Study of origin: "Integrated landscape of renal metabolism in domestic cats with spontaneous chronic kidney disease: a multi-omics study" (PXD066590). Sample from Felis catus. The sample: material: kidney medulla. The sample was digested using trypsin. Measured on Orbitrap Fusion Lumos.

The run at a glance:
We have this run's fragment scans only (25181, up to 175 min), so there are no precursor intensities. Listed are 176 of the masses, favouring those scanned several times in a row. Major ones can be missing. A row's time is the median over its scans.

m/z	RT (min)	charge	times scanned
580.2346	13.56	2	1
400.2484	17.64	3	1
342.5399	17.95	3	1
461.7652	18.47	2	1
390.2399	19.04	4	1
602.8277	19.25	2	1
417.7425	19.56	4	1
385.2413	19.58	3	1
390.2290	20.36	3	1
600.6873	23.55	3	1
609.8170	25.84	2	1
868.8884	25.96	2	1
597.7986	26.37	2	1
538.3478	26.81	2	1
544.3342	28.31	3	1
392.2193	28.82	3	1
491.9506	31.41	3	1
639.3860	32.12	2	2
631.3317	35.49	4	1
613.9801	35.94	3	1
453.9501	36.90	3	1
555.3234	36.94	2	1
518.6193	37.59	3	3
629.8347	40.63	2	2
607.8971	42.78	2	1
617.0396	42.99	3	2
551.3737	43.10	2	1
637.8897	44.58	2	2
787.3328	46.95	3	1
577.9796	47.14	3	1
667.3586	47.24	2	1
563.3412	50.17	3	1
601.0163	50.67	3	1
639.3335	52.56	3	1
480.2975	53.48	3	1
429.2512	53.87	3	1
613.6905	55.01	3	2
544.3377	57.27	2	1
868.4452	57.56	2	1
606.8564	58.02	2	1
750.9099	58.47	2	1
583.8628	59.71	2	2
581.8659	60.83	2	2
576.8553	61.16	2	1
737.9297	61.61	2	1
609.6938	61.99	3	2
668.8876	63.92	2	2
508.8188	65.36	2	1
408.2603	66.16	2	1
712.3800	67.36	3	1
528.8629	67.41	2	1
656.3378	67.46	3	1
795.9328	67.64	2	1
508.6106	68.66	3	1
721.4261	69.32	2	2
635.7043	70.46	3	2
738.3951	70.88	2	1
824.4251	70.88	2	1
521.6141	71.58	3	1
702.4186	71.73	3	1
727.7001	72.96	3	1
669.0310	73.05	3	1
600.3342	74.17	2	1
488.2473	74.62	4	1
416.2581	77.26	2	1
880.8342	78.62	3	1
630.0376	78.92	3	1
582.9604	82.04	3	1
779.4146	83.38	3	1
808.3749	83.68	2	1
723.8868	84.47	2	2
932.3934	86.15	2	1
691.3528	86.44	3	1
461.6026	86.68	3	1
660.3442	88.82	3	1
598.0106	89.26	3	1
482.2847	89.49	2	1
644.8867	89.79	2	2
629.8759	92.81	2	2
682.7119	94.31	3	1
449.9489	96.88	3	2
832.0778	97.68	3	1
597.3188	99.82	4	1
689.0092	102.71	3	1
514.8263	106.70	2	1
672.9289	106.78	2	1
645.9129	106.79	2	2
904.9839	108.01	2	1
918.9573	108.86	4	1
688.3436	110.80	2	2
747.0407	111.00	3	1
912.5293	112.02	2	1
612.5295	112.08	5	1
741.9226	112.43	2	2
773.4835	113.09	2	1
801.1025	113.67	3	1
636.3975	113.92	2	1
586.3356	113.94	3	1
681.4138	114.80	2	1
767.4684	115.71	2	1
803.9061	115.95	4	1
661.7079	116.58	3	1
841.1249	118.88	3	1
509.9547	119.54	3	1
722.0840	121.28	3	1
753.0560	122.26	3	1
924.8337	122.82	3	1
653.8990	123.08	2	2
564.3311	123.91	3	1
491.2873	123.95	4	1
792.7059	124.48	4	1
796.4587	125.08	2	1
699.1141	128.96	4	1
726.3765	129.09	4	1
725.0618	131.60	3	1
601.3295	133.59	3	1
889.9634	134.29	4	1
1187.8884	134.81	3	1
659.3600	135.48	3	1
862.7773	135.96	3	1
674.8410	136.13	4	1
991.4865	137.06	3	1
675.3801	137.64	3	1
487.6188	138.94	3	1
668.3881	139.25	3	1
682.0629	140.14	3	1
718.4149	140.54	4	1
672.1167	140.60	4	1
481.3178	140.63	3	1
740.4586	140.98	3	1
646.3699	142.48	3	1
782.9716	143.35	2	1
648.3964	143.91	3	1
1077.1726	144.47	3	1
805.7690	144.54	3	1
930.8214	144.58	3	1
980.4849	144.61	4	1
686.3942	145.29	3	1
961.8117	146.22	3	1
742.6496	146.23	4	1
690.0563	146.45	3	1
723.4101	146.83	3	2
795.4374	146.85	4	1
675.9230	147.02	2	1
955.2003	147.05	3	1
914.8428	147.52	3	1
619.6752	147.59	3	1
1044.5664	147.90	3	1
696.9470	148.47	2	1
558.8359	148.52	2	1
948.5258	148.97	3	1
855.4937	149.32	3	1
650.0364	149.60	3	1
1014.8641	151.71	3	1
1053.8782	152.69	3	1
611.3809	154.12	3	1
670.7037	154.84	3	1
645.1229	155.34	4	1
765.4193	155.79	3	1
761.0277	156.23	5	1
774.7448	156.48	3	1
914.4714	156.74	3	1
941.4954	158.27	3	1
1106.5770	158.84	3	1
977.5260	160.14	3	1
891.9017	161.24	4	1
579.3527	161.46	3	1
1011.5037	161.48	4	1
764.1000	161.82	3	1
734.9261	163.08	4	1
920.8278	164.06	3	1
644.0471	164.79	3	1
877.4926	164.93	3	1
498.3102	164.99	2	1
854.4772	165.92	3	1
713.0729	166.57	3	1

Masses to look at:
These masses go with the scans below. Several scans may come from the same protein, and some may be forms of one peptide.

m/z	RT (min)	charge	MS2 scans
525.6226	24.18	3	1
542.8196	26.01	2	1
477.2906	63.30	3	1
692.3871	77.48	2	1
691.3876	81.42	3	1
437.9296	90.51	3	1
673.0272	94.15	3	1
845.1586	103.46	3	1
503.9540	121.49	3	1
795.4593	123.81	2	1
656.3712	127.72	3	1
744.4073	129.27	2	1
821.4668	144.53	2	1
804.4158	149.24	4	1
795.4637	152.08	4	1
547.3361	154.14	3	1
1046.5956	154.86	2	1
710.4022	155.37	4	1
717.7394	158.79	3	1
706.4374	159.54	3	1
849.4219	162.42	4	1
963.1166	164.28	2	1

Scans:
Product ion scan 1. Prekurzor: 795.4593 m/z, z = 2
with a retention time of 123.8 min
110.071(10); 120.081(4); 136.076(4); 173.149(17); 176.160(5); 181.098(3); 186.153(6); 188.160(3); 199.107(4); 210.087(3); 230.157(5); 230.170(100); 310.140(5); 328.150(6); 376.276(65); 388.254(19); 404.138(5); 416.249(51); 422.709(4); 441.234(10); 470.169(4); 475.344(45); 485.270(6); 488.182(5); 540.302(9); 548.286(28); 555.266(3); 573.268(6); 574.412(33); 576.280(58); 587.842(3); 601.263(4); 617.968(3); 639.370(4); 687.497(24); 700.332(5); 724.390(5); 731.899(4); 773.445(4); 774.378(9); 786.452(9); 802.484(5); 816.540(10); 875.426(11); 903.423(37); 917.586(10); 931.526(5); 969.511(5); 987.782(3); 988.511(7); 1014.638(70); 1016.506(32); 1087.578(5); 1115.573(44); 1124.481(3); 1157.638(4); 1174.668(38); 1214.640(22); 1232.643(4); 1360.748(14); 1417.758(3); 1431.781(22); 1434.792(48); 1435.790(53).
Rank 1: [+229.1629]-WC[+57.0215]PTELVVK[+229.1629]
Posterior probability: 99%
Matched peaks: internal PT-H2O 181.10, internal PT 199.11, tag ion 230.17, internal PTE-H2O 310.14, internal PTE 328.15, y1 376.28, a1 388.25, b1 416.25, internal PTEL 441.23, y2 475.34, internal C[+57.0215]PTE 488.18, internal PTELV 540.30, a2 548.29, y3 574.41, b2 576.28, y8++ 587.84, internal PTELVV 639.37, y4 687.50, b4 774.38, precursor-H2O++ 786.45, y5 816.54, a5 875.43, b5 903.42, y6 917.59, a6 988.51, y7 1014.64, b6 1016.51, a7 1087.58, b7 1115.57, y8-NH3 1157.64, y8 1174.67, b8 1214.64

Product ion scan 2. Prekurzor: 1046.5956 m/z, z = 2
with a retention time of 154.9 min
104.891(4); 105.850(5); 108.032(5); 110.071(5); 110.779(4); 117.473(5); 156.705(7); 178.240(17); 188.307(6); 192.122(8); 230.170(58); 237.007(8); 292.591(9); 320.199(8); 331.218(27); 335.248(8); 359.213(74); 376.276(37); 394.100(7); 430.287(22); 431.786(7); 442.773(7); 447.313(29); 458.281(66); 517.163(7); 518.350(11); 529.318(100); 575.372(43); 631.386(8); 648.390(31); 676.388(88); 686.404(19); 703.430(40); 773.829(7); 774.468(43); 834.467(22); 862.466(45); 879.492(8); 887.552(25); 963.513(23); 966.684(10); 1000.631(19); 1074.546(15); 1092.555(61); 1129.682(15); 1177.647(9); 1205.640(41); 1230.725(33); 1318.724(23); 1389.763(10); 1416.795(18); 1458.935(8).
Rank 1: [+229.1629]-EVAFWTELLAQGAAK[+229.1629]
Posterior probability: 99%
Matched peaks: tag ion 230.17, a1 331.22, b1 359.21, y1 376.28, a2 430.29, y2 447.31, b2 458.28, y3 518.35, b3 529.32, y4 575.37, a4 648.39, b4 676.39, y5-NH3 686.40, y5 703.43, y6 774.47, a5 834.47, b5 862.47, y7 887.55, b6 963.51, y8 1000.63, b7-H2O 1074.55, b7 1092.56, y9 1129.68, a8 1177.65, b8 1205.64, y10 1230.73, b9 1318.72, b10 1389.76, y11 1416.80

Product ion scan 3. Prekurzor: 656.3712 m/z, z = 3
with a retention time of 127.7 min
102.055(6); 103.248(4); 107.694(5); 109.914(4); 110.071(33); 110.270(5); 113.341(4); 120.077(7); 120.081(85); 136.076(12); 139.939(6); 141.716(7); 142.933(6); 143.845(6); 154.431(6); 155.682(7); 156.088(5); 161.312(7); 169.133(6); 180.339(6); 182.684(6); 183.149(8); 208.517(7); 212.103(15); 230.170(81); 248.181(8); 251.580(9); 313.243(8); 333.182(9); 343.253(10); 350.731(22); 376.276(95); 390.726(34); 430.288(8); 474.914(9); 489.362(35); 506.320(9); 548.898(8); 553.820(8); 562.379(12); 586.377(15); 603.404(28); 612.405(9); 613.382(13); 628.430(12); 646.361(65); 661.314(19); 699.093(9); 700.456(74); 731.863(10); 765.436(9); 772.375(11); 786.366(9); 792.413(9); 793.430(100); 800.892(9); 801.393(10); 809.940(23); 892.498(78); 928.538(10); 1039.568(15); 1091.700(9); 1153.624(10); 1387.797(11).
Rank 1: [+229.1629]-LSSEFVFNNPNIK[+229.1629]
Posterior probability: 99%
Matched peaks: immonium E 102.06, immonium F 120.08, internal NP 212.10, tag ion 230.17, b1 343.25, y4++ 350.73, y1 376.28, b2 430.29, y2 489.36, y3-NH3 586.38, y3 603.40, b4 646.36, y4 700.46, a5 765.44, b5 793.43, b6 892.50, y6 928.54, b7 1039.57

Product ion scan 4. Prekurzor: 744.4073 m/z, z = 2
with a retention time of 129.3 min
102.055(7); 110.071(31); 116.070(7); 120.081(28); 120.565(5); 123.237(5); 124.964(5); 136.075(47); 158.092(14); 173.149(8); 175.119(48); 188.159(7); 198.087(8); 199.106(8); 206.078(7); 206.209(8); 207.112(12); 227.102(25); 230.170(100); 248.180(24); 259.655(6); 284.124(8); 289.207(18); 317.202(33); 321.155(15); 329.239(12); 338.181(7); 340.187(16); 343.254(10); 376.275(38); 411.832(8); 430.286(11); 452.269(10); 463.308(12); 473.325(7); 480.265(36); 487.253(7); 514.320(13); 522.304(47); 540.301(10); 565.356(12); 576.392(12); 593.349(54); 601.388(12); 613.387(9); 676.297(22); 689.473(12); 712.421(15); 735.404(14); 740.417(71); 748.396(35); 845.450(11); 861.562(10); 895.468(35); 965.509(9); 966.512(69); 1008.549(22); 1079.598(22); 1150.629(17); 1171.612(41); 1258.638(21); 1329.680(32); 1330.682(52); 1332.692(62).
Rank 1: [+229.1629]-SYIFPELAYR
Posterior probability: 99%
Matched peaks: immonium E 102.06, immonium F 120.08, immonium Y 136.08, y1-NH3 158.09, y1 175.12, internal PE-CO 199.11, internal PE 227.10, tag ion 230.17, a1 289.21, b1 317.20, y2-NH3 321.16, y2 338.18, internal PEL 340.19, a2 452.27, b2 480.27, internal IFPE 487.25, y4 522.30, a3 565.36, b3 593.35, a4 712.42, precursor-H2O++ 735.40, b4 740.42, y6 748.40, y7 895.47, b6 966.51, y8 1008.55, b7 1079.60, b8 1150.63, y9 1171.61

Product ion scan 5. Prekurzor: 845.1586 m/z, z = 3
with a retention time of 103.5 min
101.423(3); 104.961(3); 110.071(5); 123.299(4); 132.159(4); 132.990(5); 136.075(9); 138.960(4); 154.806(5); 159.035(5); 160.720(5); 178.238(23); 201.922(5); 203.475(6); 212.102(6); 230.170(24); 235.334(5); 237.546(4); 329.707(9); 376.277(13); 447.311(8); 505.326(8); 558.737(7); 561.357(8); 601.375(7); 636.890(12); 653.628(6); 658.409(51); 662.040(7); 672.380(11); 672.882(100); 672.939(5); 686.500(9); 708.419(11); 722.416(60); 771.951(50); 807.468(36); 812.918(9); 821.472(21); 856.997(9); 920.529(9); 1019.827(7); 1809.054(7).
Rank 1: [+229.1629]-VK[+229.1629]PPEGYDVVAVYPNAK[+229.1629]
Posterior probability: 99%
Matched peaks: immonium Y 136.08, internal PN 212.10, tag ion 230.17, y4++ 329.71, y1 376.28, y2 447.31, b5++ 505.33, y3 561.36, y4 658.41, b8++ 672.88, b2 686.50, b9++ 722.42, b10++ 771.95, b11++ 807.47, y5 821.47, b12++ 857.00

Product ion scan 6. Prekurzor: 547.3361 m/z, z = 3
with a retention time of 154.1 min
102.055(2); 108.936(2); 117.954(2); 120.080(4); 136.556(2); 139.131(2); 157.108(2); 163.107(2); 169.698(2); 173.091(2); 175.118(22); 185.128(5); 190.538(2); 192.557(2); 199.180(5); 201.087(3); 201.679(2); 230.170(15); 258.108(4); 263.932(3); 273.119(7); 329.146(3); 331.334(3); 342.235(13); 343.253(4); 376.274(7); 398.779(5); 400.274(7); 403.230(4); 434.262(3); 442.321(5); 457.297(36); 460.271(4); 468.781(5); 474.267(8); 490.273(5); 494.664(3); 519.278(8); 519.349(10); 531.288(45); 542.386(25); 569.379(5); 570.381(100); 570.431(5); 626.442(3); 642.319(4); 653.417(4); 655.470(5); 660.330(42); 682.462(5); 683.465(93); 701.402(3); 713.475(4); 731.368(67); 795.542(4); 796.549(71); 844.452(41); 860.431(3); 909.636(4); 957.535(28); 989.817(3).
Rank 1: [+229.1629]-LNIIIIAEGAIDR
Posterior probability: 99%
Matched peaks: immonium E 102.06, y1-H2O 157.11, internal AE-CO 173.09, y1 175.12, internal IA 185.13, internal AE 201.09, tag ion 230.17, internal AEG 258.11, y2-NH3 273.12, internal AEGA 329.15, b1 343.25, y3 403.23, b2 457.30, y4 474.27, y5 531.29, a3 542.39, b3 570.38, y6-H2O 642.32, a4 655.47, y6 660.33, b4 683.47, y7 731.37, b5 796.55, y8 844.45, b6 909.64, y9 957.54

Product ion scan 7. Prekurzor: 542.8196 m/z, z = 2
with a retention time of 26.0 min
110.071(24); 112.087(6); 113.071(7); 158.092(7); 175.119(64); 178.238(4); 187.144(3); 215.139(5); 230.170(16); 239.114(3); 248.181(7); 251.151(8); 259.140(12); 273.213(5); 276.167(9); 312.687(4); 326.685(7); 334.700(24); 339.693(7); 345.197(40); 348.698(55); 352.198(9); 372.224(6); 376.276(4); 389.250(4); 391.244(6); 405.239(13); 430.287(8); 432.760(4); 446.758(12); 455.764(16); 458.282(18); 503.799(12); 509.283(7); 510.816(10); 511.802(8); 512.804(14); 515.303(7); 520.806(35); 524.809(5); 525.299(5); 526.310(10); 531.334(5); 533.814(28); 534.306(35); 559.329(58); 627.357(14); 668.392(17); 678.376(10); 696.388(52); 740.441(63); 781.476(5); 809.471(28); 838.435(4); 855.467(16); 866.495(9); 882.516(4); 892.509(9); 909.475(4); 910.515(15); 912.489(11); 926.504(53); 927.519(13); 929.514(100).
Rank 1: [+229.1629]-DLTHLTR
Posterior probability: 99%
Matched peaks: immonium H 110.07, immonium R-NH3 112.09, y1-NH3 158.09, y1 175.12, internal LT-CO 187.14, internal LT 215.14, tag ion 230.17, internal TH 239.11, internal HL 251.15, y2-NH3 259.14, y2 276.17, b4-H2O++ 339.69, b1 345.20, b4++ 348.70, internal LTH 352.20, y3-NH3 372.22, y3 389.25, b5++ 405.24, a2 430.29, b6-H2O++ 446.76, b6++ 455.76, b2 458.28, y4-NH3 509.28, y4 526.31, a3 531.33, precursor-H2O++ 533.81, precursor-NH3++ 534.31, b3 559.33, y5 627.36, a4 668.39, b4-H2O 678.38, b4 696.39, y6 740.44, a5 781.48, b5 809.47, b6-H2O 892.51, b6 910.52

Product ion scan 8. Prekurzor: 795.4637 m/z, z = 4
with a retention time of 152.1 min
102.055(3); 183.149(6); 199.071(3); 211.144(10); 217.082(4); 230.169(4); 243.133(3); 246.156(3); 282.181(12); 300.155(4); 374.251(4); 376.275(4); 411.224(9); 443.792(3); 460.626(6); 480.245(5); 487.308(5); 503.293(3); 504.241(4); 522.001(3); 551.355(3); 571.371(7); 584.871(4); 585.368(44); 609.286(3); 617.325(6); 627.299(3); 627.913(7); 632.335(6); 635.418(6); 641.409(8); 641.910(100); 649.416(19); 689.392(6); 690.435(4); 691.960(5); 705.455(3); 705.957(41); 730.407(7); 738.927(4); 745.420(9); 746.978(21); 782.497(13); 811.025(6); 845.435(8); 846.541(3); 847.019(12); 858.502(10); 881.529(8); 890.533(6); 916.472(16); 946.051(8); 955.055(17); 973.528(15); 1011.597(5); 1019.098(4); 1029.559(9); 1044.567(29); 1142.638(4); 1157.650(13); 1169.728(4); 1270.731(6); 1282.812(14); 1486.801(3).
Rank 1: [+229.1629]-KGLK[+229.1629]ESPVIPLAESELLADILEEAR
Posterior probability: 98%
Matched peaks: immonium E 102.06, tag ion 230.17, y2 246.16, internal PLA 282.18, internal LAD 300.16, internal PLAE 411.22, y4 504.24, b6++ 551.36, y5 617.33, internal PLAESE 627.30, b8++ 649.42, b9++ 705.96, y6 730.41, b11++ 811.03, y7 845.44, b12++ 846.54, y8 916.47, b15++ 1019.10, y9 1029.56, y10 1142.64

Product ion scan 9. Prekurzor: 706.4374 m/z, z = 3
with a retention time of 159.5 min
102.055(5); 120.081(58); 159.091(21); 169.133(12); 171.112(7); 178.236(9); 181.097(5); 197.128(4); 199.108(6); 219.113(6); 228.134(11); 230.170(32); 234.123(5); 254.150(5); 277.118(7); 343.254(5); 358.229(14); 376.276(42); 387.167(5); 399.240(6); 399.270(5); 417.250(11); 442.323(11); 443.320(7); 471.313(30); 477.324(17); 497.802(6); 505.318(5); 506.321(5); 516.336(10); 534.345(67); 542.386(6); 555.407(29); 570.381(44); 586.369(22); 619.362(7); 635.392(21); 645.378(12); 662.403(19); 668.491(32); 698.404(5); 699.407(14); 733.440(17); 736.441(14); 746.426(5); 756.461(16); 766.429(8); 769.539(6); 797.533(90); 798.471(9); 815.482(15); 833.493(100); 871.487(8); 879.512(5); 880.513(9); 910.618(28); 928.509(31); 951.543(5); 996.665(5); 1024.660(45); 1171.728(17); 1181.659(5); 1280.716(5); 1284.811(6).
Rank 1: [+229.1629]-LVLLELNFLPTTGTK[+229.1629]
Posterior probability: 99%
Matched peaks: immonium E 102.06, immonium F 120.08, internal PT-CO 171.11, internal PT-H2O 181.10, internal PT 199.11, internal LN 228.13, tag ion 230.17, b1 343.25, y1 376.28, y6++ 417.25, b2 442.32, y2 477.32, y3-H2O 516.34, y3 534.35, b3 555.41, y4 635.39, b4 668.49, y5 736.44, a5 769.54, b5 797.53, y6-H2O 815.48, y6 833.49, y14-NH3++ 879.51, b6 910.62, a7 996.67, b7 1024.66, b8 1171.73, b9 1284.81

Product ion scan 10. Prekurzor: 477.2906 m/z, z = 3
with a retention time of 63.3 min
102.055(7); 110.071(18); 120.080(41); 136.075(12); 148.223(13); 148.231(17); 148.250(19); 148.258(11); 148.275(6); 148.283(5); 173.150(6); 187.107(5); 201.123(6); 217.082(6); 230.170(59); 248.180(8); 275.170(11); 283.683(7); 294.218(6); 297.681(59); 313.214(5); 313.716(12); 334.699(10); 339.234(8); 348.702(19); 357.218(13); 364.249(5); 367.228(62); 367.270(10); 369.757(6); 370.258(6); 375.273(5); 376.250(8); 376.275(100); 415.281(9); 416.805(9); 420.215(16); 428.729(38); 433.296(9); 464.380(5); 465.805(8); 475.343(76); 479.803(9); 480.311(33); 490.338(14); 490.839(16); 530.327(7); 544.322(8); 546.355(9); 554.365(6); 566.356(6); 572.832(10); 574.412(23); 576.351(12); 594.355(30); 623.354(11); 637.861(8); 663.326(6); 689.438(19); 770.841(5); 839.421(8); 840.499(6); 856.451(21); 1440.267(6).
Rank 1: [+229.1629]-HINFDVVK[+229.1629]
Posterior probability: 99%
Matched peaks: immonium H 110.07, immonium F 120.08, tag ion 230.17, b3++ 297.68, a1 339.23, b1 367.23, y1 376.28, b5-NH3++ 420.22, b5++ 428.73, y2 475.34, b2 480.31, a3 566.36, y3 574.41, b3 594.36, y4 689.44, b5-NH3 839.42, b5 856.45

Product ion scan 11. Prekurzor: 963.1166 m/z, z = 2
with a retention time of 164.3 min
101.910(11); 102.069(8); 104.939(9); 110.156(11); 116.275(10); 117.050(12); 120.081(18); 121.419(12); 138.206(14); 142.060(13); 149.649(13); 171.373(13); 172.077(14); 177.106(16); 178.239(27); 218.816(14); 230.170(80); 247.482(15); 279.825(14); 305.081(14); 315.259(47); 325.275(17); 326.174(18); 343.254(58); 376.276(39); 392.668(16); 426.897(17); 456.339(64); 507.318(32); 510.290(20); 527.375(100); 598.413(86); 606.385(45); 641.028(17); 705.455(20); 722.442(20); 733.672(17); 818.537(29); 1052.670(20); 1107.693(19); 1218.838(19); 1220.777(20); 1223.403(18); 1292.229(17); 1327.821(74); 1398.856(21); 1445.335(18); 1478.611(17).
Rank 1: [+229.1629]-ILAAPVELALVVMK[+229.1629]
Posterior probability: 99%
Matched peaks: tag ion 230.17, a1 315.26, internal PVE 326.17, b1 343.25, y1 376.28, b2 456.34, y2 507.32, internal PVELA 510.29, b3 527.38, b4 598.41, y3 606.39, y4 705.46, y5 818.54, b9 1107.69, b10 1220.78, y10 1327.82, y11 1398.86

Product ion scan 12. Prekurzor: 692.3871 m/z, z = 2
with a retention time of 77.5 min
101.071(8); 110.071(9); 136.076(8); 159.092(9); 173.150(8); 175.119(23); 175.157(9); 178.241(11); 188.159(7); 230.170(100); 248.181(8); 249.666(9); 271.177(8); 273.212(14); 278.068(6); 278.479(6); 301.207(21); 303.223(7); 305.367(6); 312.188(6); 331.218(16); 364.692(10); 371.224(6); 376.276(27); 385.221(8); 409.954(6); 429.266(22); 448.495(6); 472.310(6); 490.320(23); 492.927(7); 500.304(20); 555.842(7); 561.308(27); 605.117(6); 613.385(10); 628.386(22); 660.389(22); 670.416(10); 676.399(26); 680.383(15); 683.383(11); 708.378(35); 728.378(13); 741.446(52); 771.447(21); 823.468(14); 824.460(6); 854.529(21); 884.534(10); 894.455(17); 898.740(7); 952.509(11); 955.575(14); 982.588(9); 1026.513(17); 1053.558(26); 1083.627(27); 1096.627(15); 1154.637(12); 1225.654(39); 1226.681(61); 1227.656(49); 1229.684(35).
Rank 1: [+229.1629]-TTEFWNK[+229.1629]
Posterior probability: 99%
Matched peaks: immonium W 159.09, tag ion 230.17, a1 303.22, b1 331.22, y1 376.28, y2-H2O 472.31, y2 490.32, b3 561.31, y3 676.40, a4 680.38, precursor-H2O++ 683.38, b4 708.38, y4 823.47, b5 894.46, y5 952.51, y6 1053.56

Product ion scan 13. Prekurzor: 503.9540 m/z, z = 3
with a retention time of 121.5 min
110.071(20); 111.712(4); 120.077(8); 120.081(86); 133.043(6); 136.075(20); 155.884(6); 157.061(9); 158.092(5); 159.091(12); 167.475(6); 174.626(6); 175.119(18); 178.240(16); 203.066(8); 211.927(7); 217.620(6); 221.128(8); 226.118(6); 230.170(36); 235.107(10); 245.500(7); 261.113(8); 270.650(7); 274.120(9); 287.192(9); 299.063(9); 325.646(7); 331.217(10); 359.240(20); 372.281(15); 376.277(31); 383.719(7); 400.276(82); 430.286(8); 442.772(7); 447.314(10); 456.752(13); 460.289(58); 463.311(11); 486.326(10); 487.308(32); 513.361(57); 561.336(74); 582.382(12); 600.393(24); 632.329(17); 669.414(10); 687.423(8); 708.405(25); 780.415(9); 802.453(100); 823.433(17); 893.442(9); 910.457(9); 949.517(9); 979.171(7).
Rank 1: [+229.1629]-GLISSDFTTALR
Posterior probability: 99%
Matched peaks: immonium F 120.08, y1-NH3 158.09, y1 175.12, internal SD 203.07, tag ion 230.17, b1 287.19, y3 359.24, a2 372.28, b2 400.28, y4 460.29, b3 513.36, y5 561.34, b4-H2O 582.38, b4 600.39, b5-H2O 669.41, b5 687.42, y6 708.41, b6 802.45, y7 823.43, y8-NH3 893.44, y8 910.46, b7 949.52

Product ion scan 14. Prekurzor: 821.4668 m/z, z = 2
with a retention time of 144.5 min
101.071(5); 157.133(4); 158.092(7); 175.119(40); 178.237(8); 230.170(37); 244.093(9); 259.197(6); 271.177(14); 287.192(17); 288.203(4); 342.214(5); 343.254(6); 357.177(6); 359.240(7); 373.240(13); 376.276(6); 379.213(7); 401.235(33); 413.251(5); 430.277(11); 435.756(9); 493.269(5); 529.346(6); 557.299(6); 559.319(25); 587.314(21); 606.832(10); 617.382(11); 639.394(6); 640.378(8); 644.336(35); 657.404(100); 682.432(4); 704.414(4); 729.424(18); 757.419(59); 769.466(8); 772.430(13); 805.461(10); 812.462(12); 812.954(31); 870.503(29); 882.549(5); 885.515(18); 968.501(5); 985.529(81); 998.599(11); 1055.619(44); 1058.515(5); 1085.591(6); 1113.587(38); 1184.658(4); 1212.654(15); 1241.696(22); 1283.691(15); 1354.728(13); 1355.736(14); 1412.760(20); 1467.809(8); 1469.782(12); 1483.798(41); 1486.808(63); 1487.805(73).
Rank 1: [+229.1629]-GNWGLLDQVAALR
Posterior probability: 99%
Matched peaks: immonium Q 101.07, y1-NH3 158.09, y1 175.12, tag ion 230.17, internal DQ 244.09, a1 259.20, y2-NH3 271.18, b1 287.19, y2 288.20, y3-NH3 342.21, internal LDQ 357.18, y3 359.24, a2 373.24, b2 401.24, y4-NH3 413.25, y4 430.28, y5 529.35, a3 559.32, b3 587.31, y6-NH3 640.38, b4 644.34, y6 657.40, a5 729.42, b5 757.42, y7 772.43, precursor-H2O++ 812.46, precursor-NH3++ 812.95, b6 870.50, y8 885.52, b7-NH3 968.50, b7 985.53, y9 998.60, y10 1055.62, a8 1085.59, b8 1113.59, a9 1184.66, b9 1212.65, y11 1241.70, b10 1283.69, b11 1354.73, y12 1355.74, b12 1467.81

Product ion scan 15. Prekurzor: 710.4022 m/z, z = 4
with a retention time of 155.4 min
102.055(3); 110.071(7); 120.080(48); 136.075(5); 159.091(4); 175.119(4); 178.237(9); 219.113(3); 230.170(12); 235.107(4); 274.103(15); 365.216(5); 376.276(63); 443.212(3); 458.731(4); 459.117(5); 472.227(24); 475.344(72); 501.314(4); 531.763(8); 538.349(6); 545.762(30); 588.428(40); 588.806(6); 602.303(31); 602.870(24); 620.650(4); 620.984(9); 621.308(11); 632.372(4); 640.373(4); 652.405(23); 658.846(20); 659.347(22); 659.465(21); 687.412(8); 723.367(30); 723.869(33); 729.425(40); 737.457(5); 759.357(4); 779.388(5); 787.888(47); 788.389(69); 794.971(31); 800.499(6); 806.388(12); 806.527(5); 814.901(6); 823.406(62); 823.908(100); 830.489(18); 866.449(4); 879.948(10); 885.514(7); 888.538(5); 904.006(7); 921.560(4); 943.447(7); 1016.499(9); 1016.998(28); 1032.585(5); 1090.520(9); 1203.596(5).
Rank 1: [+229.1629]-K[+229.1629]DLFLEVLGDAM[+15.9949]FGVPSVTVAR
Posterior probability: 99%
Matched peaks: immonium E 102.06, immonium F 120.08, y1 175.12, tag ion 230.17, y7++ 365.22, b5++ 538.35, b6++ 602.87, y6 632.37, b7++ 652.41, y7 729.43, b9++ 737.46, b10++ 794.97, b11++ 830.49, y9 885.51, b12++ 904.01, y10 1032.59

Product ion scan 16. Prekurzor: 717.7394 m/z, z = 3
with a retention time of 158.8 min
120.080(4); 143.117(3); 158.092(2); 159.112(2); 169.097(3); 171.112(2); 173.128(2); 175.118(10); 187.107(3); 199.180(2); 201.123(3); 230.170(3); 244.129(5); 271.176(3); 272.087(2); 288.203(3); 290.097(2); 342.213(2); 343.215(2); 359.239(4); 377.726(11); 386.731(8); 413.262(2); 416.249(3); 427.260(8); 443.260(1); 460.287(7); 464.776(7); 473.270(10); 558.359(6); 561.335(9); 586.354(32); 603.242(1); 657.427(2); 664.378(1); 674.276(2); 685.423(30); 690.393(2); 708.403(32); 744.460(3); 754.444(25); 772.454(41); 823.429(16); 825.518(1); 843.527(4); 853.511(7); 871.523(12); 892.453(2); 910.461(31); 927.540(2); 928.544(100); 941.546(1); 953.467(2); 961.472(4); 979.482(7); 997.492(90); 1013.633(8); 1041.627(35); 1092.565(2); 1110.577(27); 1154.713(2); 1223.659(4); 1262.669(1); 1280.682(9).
Relative to scan 13, the neutral mass is about 641.36 Da heavier. Shared peaks include that scan's y1, y3, y4, y5, y6, y7 and y8. Moved by the same mass: scan 13's b1 to 928.54 (b7 here), b2 to 1041.63 (b8 here), b3 to 1154.71 (b9 here).
Rank 1: [+229.1629]-WGIVSVGLISSDFTTALR
Posterior probability: 99%
Matched peaks: immonium F 120.08, internal GI-CO 143.12, y1-NH3 158.09, internal VS-CO 159.11, internal VS-H2O 169.10, internal GI 171.11, internal IS-CO 173.13, y1 175.12, internal VS 187.11, internal IS 201.12, tag ion 230.17, internal SVG 244.13, y2-NH3 271.18, internal SSD-H2O 272.09, y2 288.20, internal SSD 290.10, y3-NH3 342.21, y3 359.24, b1 416.25, y4-NH3 443.26, y4 460.29, b2 473.27, a3 558.36, y5 561.34, b3 586.35, a4 657.43, b4 685.42, y6 708.40, a5 744.46, b5-H2O 754.44, b5 772.45, y7 823.43, a6 843.53, b6-H2O 853.51, b6 871.52, y8-H2O 892.45, y8 910.46, b7 928.54, y9-H2O 979.48, y9 997.49, a8 1013.63, b8 1041.63, y10-H2O 1092.57, y10 1110.58, b9 1154.71, y11 1223.66, y12-H2O 1262.67, y12 1280.68

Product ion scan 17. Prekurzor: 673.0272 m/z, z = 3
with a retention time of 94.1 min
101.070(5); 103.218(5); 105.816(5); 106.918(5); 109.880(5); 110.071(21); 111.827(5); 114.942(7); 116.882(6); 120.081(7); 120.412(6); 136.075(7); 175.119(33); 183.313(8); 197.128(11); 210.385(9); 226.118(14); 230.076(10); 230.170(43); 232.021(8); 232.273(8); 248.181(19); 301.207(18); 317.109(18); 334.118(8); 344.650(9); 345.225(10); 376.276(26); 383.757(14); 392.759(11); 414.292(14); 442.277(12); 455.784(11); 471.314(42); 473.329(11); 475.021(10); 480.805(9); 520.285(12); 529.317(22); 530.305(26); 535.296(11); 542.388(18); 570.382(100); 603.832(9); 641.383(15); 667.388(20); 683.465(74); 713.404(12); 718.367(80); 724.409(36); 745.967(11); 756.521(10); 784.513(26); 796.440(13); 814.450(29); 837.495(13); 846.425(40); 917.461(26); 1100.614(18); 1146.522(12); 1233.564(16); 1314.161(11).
Rank 1: [+229.1629]-AIGVLTSGGDAQGMNAAVR
Posterior probability: 99%
Matched peaks: immonium Q 101.07, y1 175.12, internal GGD 230.08, tag ion 230.17, b1 301.21, internal SGGD 317.11, y3 345.23, b2 414.29, b3 471.31, y5 530.31, a4 542.39, b4 570.38, b5 683.47, y7 718.37, a6 756.52, b6 784.51, y8 846.43, y9 917.46, b10 1100.61, y12 1146.52, y13 1233.56

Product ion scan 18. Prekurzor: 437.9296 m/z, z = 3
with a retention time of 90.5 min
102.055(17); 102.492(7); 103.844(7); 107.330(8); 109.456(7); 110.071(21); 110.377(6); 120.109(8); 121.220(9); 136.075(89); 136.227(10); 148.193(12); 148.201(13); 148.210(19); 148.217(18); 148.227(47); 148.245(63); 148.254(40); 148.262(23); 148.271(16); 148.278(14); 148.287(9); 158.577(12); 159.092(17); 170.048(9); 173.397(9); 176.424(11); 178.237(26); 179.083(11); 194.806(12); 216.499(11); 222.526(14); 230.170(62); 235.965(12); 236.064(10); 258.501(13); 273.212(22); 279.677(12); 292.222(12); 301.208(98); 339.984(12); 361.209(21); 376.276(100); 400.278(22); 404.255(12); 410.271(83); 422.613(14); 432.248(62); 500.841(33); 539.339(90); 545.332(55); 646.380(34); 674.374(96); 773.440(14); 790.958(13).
Rank 1: [+229.1629]-MALEVYK[+229.1629]
Posterior probability: 98%
Matched peaks: immonium E 102.06, immonium Y 136.08, tag ion 230.17, b1 361.21, y1 376.28, a2 404.26, b2 432.25, y2 539.34, b3 545.33, a4 646.38, b4 674.37, b5 773.44

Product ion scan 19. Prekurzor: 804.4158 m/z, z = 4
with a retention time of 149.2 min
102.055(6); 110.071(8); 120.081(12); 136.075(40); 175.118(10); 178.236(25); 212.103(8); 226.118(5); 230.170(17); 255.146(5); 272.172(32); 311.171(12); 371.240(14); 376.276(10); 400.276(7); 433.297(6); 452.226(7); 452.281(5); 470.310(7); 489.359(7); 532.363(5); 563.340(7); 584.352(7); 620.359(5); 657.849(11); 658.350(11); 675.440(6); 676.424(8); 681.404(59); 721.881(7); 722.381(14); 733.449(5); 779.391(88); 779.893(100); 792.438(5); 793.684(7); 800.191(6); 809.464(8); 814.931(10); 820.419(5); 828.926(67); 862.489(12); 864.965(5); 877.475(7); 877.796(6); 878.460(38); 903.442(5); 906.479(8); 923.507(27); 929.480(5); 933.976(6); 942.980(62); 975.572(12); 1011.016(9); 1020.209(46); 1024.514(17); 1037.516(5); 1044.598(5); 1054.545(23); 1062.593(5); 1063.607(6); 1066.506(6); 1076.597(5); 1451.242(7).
Rank 1: [+229.1629]-AVYLGELSHDQDVVEYIMNQPNVVPR
Posterior probability: 99%
Matched peaks: immonium E 102.06, immonium H 110.07, immonium Y 136.08, y1 175.12, internal PN 212.10, internal QP 226.12, tag ion 230.17, y2-NH3 255.15, y2 272.17, internal PNV 311.17, y3 371.24, b2 400.28, y4 470.31, b3 563.34, y5 584.35, b10++ 657.85, b10++ isotope 658.35, b4 676.42, y6 681.40, b11++ 721.88, b5 733.45, b12++ 779.39, b12++ isotope 779.89, y7-NH3 792.44, y7 809.46, b13-NH3++ 820.42, b13++ 828.93, b6 862.49, b14++ 878.46, y8-NH3 906.48, y8 923.51, b15-H2O++ 933.98, b15++ 942.98, b7 975.57, b16++ 1024.51, y9-NH3 1037.52, b8-H2O 1044.60, y9 1054.55

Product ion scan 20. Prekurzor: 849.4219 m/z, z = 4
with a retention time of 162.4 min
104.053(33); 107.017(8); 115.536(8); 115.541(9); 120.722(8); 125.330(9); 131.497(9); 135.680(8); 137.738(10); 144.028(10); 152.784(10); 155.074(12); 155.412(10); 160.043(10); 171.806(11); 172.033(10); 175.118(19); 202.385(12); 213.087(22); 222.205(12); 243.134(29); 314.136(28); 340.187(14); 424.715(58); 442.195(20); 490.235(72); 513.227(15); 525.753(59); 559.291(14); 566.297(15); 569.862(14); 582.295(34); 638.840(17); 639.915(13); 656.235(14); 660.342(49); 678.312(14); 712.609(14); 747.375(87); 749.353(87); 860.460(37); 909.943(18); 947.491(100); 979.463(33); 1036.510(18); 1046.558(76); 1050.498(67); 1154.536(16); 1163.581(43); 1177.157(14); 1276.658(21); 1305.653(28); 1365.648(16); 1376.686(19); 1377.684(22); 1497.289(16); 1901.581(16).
Rank 1: [+229.1629]-MGMEAVMALLEATPDTQAC[+57.0215]VVSLSGNQSVR
Posterior probability: 90%
Matched peaks: immonium M 104.05, y1 175.12, internal PD 213.09, internal LE 243.13, internal TPD 314.14, internal PDTQ 442.20, internal PDTQA 513.23, y6 660.34, b4 678.31, y7 747.38, b5 749.35, y8 860.46, y9 947.49, b7 979.46, y10 1046.56, b8 1050.50, b9 1163.58, b10 1276.66, y12 1305.65, y13 1376.69, y13 isotope 1377.68

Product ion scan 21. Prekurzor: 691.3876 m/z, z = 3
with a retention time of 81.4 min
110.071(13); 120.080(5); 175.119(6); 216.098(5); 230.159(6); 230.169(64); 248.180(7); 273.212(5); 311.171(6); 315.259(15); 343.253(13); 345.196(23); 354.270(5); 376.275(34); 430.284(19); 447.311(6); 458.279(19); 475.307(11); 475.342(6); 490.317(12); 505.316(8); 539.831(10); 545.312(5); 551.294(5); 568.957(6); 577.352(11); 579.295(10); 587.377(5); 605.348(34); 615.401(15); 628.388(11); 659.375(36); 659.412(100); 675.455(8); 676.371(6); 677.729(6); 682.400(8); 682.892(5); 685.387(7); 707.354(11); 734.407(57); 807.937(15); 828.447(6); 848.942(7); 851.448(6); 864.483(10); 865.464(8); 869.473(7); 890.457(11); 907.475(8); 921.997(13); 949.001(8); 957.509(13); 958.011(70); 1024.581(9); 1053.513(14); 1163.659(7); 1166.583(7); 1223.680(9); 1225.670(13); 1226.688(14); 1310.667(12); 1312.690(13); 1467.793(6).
Rank 1: [+229.1629]-DLFPYEESK[+229.1629]EK[+229.1629]
Posterior probability: 99%
Matched peaks: immonium F 120.08, tag ion 230.17, b1 345.20, y1 376.28, a2 430.28, b2 458.28, y4++ 475.31, y2 505.32, y5++ 539.83, a3 577.35, b3 605.35, precursor-H2O+++ 685.39, y8++ 734.41, y9++ 807.94, b10++ 848.94, y10++ 864.48, b5 865.46, y8 1467.79

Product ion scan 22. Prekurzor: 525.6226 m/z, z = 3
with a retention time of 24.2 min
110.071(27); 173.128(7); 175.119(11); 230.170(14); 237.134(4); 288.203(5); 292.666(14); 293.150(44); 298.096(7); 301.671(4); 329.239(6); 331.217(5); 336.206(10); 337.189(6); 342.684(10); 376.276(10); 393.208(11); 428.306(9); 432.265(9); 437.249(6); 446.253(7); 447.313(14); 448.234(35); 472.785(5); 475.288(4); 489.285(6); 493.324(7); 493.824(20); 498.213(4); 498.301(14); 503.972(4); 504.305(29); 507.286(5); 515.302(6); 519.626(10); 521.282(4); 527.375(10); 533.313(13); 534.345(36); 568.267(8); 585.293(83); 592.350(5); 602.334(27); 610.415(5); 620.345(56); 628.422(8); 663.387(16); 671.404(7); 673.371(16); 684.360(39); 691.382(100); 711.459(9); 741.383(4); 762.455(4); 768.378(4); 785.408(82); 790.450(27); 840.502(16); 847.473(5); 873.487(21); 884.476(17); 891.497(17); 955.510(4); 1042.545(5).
Rank 1: [+229.1629]-TTTSAVTVHC[+57.0215]LR
Posterior probability: 99%
Matched peaks: immonium H 110.07, y1 175.12, tag ion 230.17, internal VH 237.13, y2 288.20, y4++ 293.15, internal HC[+57.0215] 298.10, b1 331.22, y5++ 342.68, y6++ 393.21, b2 432.27, internal VTVH 437.25, y3 448.23, internal TVHC[+57.0215] 498.21, b3-H2O 515.30, b3 533.31, y4-NH3 568.27, y4 585.29, a4 592.35, b4-H2O 602.33, b4 620.35, a5 663.39, b5-H2O 673.37, y5 684.36, b5 691.38, a6 762.46, y6-NH3 768.38, y6 785.41, b6 790.45, b7-H2O 873.49, y7 884.48, b7 891.50, y8 955.51, y9 1042.55

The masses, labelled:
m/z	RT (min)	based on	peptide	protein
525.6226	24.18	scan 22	[+229.1629]-TTTSAVTVHC[+57.0215]LR	CES-K1
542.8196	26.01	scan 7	[+229.1629]-DLTHLTR	BAX
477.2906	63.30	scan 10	[+229.1629]-HINFDVVK[+229.1629]	PELO
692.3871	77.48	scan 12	[+229.1629]-TTEFWNK[+229.1629]	F10
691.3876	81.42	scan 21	[+229.1629]-DLFPYEESK[+229.1629]EK[+229.1629]	HDGF
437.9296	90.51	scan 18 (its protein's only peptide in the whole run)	[+229.1629]-MALEVYK[+229.1629]	GM2A (rests on one peptide)
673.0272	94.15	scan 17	[+229.1629]-AIGVLTSGGDAQGMNAAVR	PFKL
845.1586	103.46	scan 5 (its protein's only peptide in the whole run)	[+229.1629]-VK[+229.1629]PPEGYDVVAVYPNAK[+229.1629]	PDLIM4 (rests on one peptide)
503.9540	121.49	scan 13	[+229.1629]-GLISSDFTTALR	BAX
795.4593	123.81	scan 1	[+229.1629]-WC[+57.0215]PTELVVK[+229.1629]	BAX
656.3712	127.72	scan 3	[+229.1629]-LSSEFVFNNPNIK[+229.1629]	Iron-sulfur cluster assembly 1 homolog, mitochondrial (A0ABI7WNE9)
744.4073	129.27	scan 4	[+229.1629]-SYIFPELAYR	FARSB
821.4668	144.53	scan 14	[+229.1629]-GNWGLLDQVAALR	CES-K1
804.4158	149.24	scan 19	[+229.1629]-AVYLGELSHDQDVVEYIMNQPNVVPR	UGGT1
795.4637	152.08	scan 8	[+229.1629]-KGLK[+229.1629]ESPVIPLAESELLADILEEAR	BAX
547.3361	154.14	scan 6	[+229.1629]-LNIIIIAEGAIDR	PFKL
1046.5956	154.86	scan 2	[+229.1629]-EVAFWTELLAQGAAK[+229.1629]	CES-K1
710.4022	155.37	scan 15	[+229.1629]-K[+229.1629]DLFLEVLGDAM[+15.9949]FGVPSVTVAR	CES-K1
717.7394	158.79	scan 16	[+229.1629]-WGIVSVGLISSDFTTALR	BAX
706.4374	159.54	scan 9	[+229.1629]-LVLLELNFLPTTGTK[+229.1629]	PSMD8
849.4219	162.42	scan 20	[+229.1629]-MGMEAVMALLEATPDTQAC[+57.0215]VVSLSGNQSVR	PFKL
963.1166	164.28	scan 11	[+229.1629]-ILAAPVELALVVMK[+229.1629]	UGGT1

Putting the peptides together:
- Scans 1, 7, 8, 13 and 16: 5 peptides of Trans-1,2-dihydrobenzene-1,2-diol dehydrogenase (BAX, A0ABI7Y8B6). These scans cover residues 5-22, 157-163, 254-262 and 299-323 of its 335 residues.
- Scans 2, 14, 15 and 22: 4 peptides of Carboxylic ester hydrolase (CES-K1, Q766D7). These scans cover residues 188-200, 276-287, 413-434 and 542-556 of its 566 residues.
- Scans 6, 17 and 20: 3 peptides of ATP-dependent 6-phosphofructokinase (PFKL, A0ABI7XWV2). These scans cover residues 17-35, 257-269 and 316-345 of its 817 residues.
- Scans 11 and 19: 2 peptides of UDP-glucose glycoprotein glucosyltransferase 1 (UGGT1, A0ABI7YAP5). These scans cover residues 334-347 and 669-694 of its 1556 residues.